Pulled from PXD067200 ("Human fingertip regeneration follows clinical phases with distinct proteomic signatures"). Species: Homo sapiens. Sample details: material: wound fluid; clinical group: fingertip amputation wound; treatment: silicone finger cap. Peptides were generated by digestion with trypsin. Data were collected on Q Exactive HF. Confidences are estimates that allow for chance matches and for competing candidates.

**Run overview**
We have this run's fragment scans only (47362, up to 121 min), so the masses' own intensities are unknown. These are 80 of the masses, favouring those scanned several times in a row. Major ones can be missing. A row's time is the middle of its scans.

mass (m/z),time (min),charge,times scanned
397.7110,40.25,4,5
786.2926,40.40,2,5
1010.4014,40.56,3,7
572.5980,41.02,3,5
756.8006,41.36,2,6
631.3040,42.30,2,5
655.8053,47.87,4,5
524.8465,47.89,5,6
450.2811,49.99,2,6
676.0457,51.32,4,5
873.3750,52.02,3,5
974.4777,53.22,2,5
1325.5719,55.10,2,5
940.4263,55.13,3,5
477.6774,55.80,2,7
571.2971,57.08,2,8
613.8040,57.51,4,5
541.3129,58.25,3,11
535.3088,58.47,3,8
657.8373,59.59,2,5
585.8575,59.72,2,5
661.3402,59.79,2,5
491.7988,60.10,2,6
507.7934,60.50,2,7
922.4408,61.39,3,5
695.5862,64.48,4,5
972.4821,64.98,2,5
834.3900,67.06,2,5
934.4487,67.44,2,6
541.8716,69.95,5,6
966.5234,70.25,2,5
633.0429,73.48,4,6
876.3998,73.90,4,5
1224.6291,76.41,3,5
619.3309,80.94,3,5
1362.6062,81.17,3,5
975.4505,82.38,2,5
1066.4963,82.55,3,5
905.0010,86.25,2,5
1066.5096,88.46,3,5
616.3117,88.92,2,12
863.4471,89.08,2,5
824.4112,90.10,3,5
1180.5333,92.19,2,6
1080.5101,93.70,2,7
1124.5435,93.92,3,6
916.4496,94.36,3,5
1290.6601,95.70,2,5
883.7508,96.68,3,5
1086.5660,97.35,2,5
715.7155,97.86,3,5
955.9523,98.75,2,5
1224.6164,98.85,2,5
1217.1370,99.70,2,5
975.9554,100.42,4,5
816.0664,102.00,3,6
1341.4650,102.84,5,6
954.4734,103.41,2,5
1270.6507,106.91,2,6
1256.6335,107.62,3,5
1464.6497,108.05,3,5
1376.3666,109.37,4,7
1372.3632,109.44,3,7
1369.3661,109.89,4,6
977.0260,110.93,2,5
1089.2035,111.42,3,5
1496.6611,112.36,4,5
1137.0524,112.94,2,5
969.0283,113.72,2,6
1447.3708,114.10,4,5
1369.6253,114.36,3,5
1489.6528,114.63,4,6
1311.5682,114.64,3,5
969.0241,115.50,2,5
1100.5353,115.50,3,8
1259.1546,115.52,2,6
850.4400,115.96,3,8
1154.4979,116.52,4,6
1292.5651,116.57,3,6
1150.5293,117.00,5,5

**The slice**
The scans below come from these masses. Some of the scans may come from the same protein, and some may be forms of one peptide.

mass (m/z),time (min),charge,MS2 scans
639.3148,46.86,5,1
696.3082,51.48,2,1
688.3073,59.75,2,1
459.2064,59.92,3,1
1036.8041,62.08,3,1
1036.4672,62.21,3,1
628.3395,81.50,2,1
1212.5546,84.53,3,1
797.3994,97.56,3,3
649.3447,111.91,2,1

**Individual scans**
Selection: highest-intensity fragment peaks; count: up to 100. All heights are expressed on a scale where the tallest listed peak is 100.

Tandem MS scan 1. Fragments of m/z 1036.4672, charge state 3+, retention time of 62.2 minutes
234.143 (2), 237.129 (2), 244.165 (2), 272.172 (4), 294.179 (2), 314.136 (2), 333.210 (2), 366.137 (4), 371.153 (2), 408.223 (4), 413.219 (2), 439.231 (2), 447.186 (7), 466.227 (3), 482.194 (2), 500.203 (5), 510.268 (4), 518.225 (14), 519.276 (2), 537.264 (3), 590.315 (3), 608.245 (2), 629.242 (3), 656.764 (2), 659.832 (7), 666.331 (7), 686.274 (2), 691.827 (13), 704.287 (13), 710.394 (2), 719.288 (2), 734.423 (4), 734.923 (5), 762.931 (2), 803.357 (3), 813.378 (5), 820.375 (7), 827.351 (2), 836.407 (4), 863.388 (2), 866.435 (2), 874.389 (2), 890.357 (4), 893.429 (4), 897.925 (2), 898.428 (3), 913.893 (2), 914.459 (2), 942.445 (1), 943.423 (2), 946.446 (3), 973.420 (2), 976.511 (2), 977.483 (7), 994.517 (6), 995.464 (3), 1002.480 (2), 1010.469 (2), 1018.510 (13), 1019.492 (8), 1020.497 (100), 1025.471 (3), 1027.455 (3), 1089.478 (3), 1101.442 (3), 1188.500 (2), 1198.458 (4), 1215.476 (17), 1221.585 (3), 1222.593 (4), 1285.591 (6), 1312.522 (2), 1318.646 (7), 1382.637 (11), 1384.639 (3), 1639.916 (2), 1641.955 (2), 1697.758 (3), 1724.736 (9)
Candidates:
#1 GEFYSENHHNPPPFAPPVM[Oxidation]EFPAAHDR with an M+1 precursor - 0.90
Source protein: Bactericidal permeability-increasing protein (BPI, P17213)
Peak labels: int PPV at 294.179; int PPFA at 413.219; int PPPF at 439.231; int PPPFA at 510.268; b10(2+) at 608.245; b11(2+) at 656.764; y12-CH4SO(2+) at 659.832; y6 at 666.331; y12(2+) at 691.827; b14(2+) at 827.351; y16(2+) at 897.925; y16(2+) 13C at 898.428; y17-CH4SO(2+) at 914.459; y8 at 942.445; y17(2+) at 946.446; y9-CH4SO at 1025.471; y9 at 1089.478; b9 at 1101.442; b10-NH3 at 1198.458; b10 at 1215.476; y11 at 1285.591; b11 at 1312.522; y12-CH4SO at 1318.646; y12 at 1382.637; b15 at 1724.736

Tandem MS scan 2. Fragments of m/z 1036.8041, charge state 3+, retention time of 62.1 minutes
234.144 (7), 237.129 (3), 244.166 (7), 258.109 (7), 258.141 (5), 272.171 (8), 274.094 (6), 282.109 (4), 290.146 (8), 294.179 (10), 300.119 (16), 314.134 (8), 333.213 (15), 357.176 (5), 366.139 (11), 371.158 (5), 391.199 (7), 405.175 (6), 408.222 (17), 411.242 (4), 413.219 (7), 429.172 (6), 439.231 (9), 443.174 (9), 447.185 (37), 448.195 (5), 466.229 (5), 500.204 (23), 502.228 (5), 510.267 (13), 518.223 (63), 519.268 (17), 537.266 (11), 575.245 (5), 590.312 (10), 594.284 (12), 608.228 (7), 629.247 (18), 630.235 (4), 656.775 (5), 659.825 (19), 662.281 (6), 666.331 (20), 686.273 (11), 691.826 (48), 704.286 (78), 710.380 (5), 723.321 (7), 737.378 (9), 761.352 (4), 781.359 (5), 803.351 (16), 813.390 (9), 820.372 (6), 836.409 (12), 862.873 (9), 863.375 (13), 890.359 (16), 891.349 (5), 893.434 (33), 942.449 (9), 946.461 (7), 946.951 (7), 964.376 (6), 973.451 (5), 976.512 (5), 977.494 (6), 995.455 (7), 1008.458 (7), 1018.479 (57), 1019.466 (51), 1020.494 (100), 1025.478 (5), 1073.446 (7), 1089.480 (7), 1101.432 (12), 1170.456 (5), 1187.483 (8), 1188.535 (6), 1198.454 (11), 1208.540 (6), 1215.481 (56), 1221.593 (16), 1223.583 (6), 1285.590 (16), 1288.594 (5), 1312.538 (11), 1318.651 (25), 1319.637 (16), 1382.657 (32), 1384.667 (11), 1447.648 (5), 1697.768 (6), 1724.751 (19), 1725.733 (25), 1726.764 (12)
Candidates:
#1 GEFYSENHHNPPPFAPPVM[Oxidation]EFPAAHDR with an M+2 precursor - 0.90
Source protein: Bactericidal permeability-increasing protein (BPI, P17213)
Peak labels: y2 at 290.146; int PPV at 294.179; int PPFA at 413.219; int PPPF at 439.231; int PPPFA at 510.267; b11(2+) at 656.775; y12-CH4SO(2+) at 659.825; y6 at 666.331; y12(2+) at 691.826; y7 at 813.390; b15(2+) at 862.873; b15(2+) 13C at 863.375; y8 at 942.449; y17(2+) at 946.461; b8 at 964.376; y9-CH4SO at 1025.478; a9 at 1073.446; y9 at 1089.480; b9 at 1101.432; a10 at 1187.483; y10 at 1188.535; b10-NH3 at 1198.454; b10 at 1215.481; y11-CH4SO at 1221.593; y11 at 1285.590; b11 at 1312.538; y12-CH4SO at 1318.651; y12 at 1382.657; b15 at 1724.751

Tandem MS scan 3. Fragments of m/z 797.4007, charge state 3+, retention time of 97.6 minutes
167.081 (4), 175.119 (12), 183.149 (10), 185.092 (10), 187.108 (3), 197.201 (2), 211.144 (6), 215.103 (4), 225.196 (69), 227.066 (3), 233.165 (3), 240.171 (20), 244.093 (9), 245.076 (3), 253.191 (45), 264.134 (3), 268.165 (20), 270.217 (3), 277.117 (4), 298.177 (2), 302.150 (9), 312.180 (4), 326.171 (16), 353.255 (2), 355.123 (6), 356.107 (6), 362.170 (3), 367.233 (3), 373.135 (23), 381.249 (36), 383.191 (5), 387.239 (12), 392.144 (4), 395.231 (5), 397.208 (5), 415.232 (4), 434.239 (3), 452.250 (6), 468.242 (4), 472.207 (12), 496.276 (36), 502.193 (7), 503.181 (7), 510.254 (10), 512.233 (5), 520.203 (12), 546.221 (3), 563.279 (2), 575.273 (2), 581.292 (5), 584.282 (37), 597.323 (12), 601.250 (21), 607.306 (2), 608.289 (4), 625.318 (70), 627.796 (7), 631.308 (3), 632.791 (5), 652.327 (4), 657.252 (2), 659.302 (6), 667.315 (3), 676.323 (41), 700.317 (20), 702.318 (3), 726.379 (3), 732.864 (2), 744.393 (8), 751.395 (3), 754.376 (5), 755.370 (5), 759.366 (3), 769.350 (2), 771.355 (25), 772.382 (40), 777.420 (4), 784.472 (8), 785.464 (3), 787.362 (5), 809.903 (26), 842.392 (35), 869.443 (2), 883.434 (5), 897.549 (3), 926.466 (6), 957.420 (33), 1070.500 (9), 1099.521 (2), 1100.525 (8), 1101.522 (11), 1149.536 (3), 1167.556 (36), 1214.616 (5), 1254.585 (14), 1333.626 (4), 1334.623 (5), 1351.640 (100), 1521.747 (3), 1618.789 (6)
Candidates: unassigned

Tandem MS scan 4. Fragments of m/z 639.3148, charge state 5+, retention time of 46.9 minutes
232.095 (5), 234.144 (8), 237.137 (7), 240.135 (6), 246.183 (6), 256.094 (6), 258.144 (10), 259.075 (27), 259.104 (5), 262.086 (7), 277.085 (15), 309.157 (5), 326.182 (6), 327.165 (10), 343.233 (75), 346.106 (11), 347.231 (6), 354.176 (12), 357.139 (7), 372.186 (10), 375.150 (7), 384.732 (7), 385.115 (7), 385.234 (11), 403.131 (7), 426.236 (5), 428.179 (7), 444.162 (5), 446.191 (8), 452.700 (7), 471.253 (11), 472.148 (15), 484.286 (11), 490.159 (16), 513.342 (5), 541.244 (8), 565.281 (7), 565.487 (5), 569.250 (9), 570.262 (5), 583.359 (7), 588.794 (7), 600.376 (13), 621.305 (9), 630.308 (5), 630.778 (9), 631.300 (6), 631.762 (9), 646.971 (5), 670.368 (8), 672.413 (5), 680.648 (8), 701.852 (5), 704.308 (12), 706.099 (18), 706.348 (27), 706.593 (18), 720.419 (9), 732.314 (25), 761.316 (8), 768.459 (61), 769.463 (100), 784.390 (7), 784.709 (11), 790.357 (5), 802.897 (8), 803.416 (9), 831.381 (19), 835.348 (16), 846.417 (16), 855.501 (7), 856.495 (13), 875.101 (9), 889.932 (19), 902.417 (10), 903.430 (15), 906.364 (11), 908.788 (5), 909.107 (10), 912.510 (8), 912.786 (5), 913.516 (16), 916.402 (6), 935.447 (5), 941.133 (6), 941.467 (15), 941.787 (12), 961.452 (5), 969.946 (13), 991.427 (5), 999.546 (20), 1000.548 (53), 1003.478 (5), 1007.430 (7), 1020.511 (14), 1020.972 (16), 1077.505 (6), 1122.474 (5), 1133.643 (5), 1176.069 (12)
Candidates:
#1 LGSNPTSGKPTITC[Carbamidomethyl]SSC[Carbamidomethyl]SSHINSVHVHISK - 0.99
Source protein: Bactericidal permeability-increasing protein (BPI, P17213)
Peak labels: y2 at 234.144; b3-H2O at 240.135; b3 at 258.144; y3 at 347.231; b4-H2O at 354.176; b4 at 372.186; y4 at 484.286; y5 at 583.359; y17(3+) at 646.971; y12-H2O(2+) at 670.368; y18(3+) at 680.648; y6 at 720.419; y21(3+) at 784.390; y14(2+) at 802.897; y15(2+) at 846.417; y24(3+) at 875.101; y16(2+) at 889.932; y25(3+) at 908.788; y26(3+) at 941.133; y26(3+) 13C at 941.467; y17-NH3(2+) at 961.452; y17(2+) at 969.946; y10 at 1133.643; y21(2+) at 1176.069
Likely co-fragmented peptide: EM[Oxidation]SGSPASGIPVK (2+, m/z 638.31): y2 at 246.183; b2 at 277.085; y3 at 343.233; y5 at 513.342; y6 at 600.376; y8 at 768.459; y10 at 912.510; y11 at 999.546

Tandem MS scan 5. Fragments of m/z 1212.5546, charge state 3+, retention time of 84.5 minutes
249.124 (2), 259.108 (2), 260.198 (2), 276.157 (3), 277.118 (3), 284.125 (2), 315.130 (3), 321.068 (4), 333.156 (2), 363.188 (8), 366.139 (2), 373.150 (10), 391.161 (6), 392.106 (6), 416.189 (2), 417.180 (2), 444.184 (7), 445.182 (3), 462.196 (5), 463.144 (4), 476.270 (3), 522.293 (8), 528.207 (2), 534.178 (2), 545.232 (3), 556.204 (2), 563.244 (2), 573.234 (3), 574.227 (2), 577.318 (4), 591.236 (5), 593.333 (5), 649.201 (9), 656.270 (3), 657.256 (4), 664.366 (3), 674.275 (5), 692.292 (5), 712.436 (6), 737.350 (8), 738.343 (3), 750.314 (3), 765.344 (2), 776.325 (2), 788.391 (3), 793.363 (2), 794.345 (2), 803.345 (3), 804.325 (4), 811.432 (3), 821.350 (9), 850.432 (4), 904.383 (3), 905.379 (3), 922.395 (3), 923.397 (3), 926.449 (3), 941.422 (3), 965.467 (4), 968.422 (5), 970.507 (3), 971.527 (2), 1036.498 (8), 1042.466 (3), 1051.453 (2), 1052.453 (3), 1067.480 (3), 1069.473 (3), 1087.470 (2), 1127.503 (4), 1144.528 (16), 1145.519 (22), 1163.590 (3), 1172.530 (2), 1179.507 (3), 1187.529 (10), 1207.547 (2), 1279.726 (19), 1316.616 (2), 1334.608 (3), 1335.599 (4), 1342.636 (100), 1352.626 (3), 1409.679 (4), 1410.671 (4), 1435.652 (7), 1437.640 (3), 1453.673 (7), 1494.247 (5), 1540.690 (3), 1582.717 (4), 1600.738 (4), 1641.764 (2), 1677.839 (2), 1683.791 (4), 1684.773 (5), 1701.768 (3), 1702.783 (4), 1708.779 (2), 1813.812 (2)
Candidates:
#1 NPMTNYTTVPQEFMDHSISPFMRKGM[Oxidation]AGDWK with an M+3 precursor - 0.10
#2 NPMTNYTTVPQEFM[Oxidation]DHSISPFMRKGMAGDWK with an M+3 precursor - 0.10
#3 NPMTNYTTVPQEFMDHSISPFM[Oxidation]RKGMAGDWK with an M+3 precursor - 0.10
#4 none of these - 0.70
Source protein: Sulfotransferase 1A1 (SULT1A1, P50225), if the peptide is right
Peak labels (best match): int KGM[Oxidation] at 333.156; b4 at 444.184; b7-H2O at 804.325; b8-H2O at 905.379; b8 at 923.397; y11 at 1342.636; y29-NH3(2+) at 1702.783

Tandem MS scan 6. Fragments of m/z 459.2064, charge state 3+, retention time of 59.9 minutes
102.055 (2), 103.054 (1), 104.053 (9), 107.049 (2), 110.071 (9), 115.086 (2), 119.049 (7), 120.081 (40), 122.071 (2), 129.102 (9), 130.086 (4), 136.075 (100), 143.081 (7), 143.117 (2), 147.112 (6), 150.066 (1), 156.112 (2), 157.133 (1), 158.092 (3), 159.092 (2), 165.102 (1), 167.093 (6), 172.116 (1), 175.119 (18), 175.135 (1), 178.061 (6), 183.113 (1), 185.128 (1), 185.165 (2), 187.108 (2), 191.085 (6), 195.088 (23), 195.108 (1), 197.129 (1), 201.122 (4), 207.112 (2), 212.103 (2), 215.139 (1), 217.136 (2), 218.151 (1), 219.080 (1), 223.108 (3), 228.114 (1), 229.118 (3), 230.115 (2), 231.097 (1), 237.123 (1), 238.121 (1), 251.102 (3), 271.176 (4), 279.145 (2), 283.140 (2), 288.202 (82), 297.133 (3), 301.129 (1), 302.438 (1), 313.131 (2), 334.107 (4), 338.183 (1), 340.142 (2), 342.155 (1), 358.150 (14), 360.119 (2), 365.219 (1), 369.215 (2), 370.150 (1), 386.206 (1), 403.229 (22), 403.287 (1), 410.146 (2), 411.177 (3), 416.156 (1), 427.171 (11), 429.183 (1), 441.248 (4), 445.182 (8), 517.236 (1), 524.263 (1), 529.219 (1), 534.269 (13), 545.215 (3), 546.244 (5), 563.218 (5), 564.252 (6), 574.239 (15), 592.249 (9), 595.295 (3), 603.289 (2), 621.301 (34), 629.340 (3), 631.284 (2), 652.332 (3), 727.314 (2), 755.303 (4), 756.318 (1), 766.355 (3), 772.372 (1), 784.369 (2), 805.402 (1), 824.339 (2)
Candidates:
#1 GHYSFYSMDIR - 0.99
Source protein: Bactericidal permeability-increasing protein (BPI, P17213)
Peak labels: immonium M at 104.053; immonium H at 110.071; immonium F at 120.081; immonium Y at 136.075; y1-NH3 at 158.092; a2 at 167.093; y1 at 175.119; int SM-CO at 191.085; b2 at 195.088; int DI-CO at 201.122; int SM at 219.080; int YS-CO at 223.108; int DI at 229.118; int YS at 251.102; y2-NH3 at 271.176; y2 at 288.202; int HY at 301.129; int SMD at 334.107; b3-H2O at 340.142; b3 at 358.150; y3-NH3 at 386.206; y3 at 403.229; b4-H2O at 427.171; b4 at 445.182; y4 at 534.269; a5 at 564.252; b5-H2O at 574.239; b5 at 592.249; y5-H2O at 603.289; y5 at 621.301; y6-H2O at 766.355; y6 at 784.369; b7-H2O at 824.339

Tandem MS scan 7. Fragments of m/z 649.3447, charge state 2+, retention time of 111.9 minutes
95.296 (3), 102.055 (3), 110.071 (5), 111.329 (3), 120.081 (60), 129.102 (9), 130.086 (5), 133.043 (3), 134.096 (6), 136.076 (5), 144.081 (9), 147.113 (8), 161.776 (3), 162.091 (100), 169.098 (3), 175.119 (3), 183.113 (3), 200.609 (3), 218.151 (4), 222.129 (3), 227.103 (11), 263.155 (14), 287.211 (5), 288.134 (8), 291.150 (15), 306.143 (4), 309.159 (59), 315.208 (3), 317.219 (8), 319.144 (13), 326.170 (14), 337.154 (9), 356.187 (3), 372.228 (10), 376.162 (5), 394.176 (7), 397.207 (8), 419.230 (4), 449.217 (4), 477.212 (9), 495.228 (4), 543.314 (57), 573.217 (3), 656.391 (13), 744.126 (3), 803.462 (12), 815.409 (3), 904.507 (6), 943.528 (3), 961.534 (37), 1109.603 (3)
Candidates:
#1 [Acetyl]-FFGTFLPEVAK - 0.70
#2 none of these - 0.30
Source protein: Bactericidal permeability-increasing protein (BPI, P17213), if the peptide is right
Peak labels: immonium E at 102.055; immonium F at 120.081; y1-H2O at 129.102; y1-NH3 at 130.086; y1 at 147.113; a1 at 162.091; y2 at 218.151; int PE at 227.103; y5-H2O(2+) at 263.155; int FGT-H2O at 288.134; int FGT at 306.143; a2 at 309.159; y3 at 317.219; b2-H2O at 319.144; int PEV at 326.170; b2 at 337.154; b3-H2O at 376.162; b3 at 394.176; int PEVA at 397.207; int GTFL at 419.230; b4-H2O at 477.212; b4 at 495.228; y5 at 543.314; y6 at 656.391; y7 at 803.462; y8 at 904.507; y9-H2O at 943.528; y9 at 961.534

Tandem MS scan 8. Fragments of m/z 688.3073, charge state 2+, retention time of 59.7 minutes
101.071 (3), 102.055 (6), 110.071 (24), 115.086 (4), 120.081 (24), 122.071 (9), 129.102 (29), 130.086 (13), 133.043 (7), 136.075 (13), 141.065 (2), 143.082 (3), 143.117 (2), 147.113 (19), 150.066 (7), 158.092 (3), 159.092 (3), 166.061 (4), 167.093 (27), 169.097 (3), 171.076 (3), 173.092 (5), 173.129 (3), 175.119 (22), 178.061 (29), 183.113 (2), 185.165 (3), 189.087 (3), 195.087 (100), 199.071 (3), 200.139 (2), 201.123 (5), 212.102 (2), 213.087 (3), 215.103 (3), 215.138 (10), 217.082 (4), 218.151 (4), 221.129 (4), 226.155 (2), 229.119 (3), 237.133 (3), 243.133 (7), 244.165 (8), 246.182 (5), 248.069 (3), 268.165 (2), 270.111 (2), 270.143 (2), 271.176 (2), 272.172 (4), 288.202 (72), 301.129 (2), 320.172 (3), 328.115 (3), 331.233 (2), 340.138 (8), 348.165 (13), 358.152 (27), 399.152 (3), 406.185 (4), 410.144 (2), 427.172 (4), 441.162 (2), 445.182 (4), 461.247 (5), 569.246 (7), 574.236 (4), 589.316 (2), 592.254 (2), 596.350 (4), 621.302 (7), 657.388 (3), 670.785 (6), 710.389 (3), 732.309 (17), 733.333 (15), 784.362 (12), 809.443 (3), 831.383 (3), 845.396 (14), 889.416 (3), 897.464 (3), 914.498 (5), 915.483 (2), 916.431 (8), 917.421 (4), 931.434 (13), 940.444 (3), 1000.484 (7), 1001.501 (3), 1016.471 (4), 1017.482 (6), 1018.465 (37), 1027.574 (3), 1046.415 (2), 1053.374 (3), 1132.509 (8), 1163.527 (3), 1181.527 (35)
Same neutral mass as scan 6, in a different charge state and at about the same time. The peaks in common include that scan's b2, b3, b4, b5, y1, y2, y5 and y6.
Candidates:
#1 GHYSFYSMDIR - 0.99
Source protein: Bactericidal permeability-increasing protein (BPI, P17213)
Peak labels: immonium H at 110.071; immonium F at 120.081; immonium Y at 136.075; y1-NH3 at 158.092; a2 at 167.093; y1 at 175.119; b2 at 195.087; int DI-CO at 201.123; int DI at 229.119; y2-NH3 at 271.176; y2 at 288.202; int HY at 301.129; b3-H2O at 340.138; b3 at 358.152; b4-H2O at 427.172; b4 at 445.182; b5-H2O at 574.236; b5 at 592.254; y5 at 621.302; y6 at 784.362; y7 at 931.434; y8 at 1018.465; y9-H2O at 1163.527; y9 at 1181.527

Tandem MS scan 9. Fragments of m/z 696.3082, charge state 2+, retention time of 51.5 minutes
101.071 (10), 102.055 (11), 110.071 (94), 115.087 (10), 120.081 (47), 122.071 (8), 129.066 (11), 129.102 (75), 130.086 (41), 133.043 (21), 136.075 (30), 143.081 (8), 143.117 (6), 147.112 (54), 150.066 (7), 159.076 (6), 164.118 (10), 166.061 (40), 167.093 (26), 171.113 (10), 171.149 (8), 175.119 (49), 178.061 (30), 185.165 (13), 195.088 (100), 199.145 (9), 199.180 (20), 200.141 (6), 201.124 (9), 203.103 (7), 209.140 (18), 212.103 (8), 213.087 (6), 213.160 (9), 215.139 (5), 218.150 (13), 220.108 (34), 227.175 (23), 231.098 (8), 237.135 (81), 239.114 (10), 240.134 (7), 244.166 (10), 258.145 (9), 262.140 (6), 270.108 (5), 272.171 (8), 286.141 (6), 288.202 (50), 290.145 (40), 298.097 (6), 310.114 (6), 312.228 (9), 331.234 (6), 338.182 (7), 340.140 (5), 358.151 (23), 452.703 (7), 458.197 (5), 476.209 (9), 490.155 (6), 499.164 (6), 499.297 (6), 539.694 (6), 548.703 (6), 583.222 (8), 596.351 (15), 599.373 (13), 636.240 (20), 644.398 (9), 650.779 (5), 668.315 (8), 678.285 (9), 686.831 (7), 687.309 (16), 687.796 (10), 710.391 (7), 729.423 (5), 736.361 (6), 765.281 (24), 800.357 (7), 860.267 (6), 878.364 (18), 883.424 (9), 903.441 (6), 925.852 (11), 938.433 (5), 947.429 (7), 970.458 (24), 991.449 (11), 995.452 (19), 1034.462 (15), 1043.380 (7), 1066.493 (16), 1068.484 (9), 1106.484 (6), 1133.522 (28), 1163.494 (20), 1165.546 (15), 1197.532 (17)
Compared with scan 8, the neutral mass is about 16.00 Da heavier. Recurring here: scan 8's b2, b3, y1 and y2. Moved by the same mass: scan 8's y6 to 800.357, y7 to 947.429, y8 to 1034.462, y9 to 1197.532.
Candidates:
#1 GHYSFYSM[Oxidation]DIR - 0.99
Source protein: Bactericidal permeability-increasing protein (BPI, P17213)
Peak labels: immonium H at 110.071; immonium F at 120.081; immonium Y at 136.075; a2 at 167.093; y1 at 175.119; b2 at 195.088; y2 at 288.202; b3-H2O at 340.140; b3 at 358.151; p-NH3(2+) at 687.796; y6-CH4SO at 736.361; y6 at 800.357; y7 at 947.429; y8-CH4SO at 970.458; y8 at 1034.462; y9-CH4SO at 1133.522; y9 at 1197.532

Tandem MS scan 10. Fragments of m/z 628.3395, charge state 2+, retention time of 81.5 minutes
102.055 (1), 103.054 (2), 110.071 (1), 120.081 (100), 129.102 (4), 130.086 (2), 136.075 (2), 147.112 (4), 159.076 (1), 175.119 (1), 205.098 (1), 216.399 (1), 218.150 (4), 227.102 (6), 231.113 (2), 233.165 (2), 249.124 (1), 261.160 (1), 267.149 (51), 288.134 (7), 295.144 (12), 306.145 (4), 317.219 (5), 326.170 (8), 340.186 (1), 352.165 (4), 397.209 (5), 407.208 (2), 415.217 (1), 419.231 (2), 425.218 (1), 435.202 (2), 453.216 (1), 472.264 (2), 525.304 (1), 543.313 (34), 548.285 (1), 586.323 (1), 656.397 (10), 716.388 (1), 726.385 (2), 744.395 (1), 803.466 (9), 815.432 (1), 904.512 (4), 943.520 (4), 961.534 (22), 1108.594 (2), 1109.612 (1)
Candidates:
#1 FFGTFLPEVAK - 0.99
Source protein: Bactericidal permeability-increasing protein (BPI, P17213)
Peak labels: immonium E at 102.055; immonium F at 120.081; y1-H2O at 129.102; y1-NH3 at 130.086; y1 at 147.112; int GT at 159.076; int FG at 205.098; y2 at 218.150; int PE at 227.102; int TF-H2O at 231.113; int FL-CO at 233.165; int TF at 249.124; int FL at 261.160; a2 at 267.149; int FGT-H2O at 288.134; b2 at 295.144; int FGT at 306.145; y3 at 317.219; int PEV at 326.170; int LPE at 340.186; b3 at 352.165; int PEVA at 397.209; int GTFL at 419.231; a4 at 425.218; b4-H2O at 435.202; b4 at 453.216; y9-H2O(2+) at 472.264; y5-H2O at 525.304; y5 at 543.313; y6 at 656.397; y7 at 803.466; y8 at 904.512; y9-H2O at 943.520; y9 at 961.534; y10 at 1108.594

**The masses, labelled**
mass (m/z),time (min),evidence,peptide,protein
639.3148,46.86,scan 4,LGSNPTSGKPTITC[Carbamidomethyl]SSC[Carbamidomethyl]SSHINSVHVHISK,BPI
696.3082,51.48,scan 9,GHYSFYSM[Oxidation]DIR,BPI
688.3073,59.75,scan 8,GHYSFYSMDIR,BPI
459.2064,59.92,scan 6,GHYSFYSMDIR,BPI
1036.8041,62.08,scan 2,GEFYSENHHNPPPFAPPVM[Oxidation]EFPAAHDR with an M+2 precursor,BPI
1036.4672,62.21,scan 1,GEFYSENHHNPPPFAPPVM[Oxidation]EFPAAHDR with an M+1 precursor,BPI
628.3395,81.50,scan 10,FFGTFLPEVAK,BPI
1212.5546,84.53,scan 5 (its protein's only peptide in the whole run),NPMTNYTTVPQEFMDHSISPFMRKGM[Oxidation]AGDWK with an M+3 precursor (only a guess),"SULT1A1, if the peptide is right (rests on one peptide)"
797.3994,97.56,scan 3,unassigned,-
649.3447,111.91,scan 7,[Acetyl]-FFGTFLPEVAK (uncertain),"BPI, if the peptide is right"

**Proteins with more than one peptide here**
- Scans 1, 2, 4, 6, 8, 9 and 10: 4 peptides of Bactericidal permeability-increasing protein (BPI, P17213). These scans cover residues 80-90, 150-179, 257-283 and 328-338 of its 487 residues. Scan 7 may belong here too.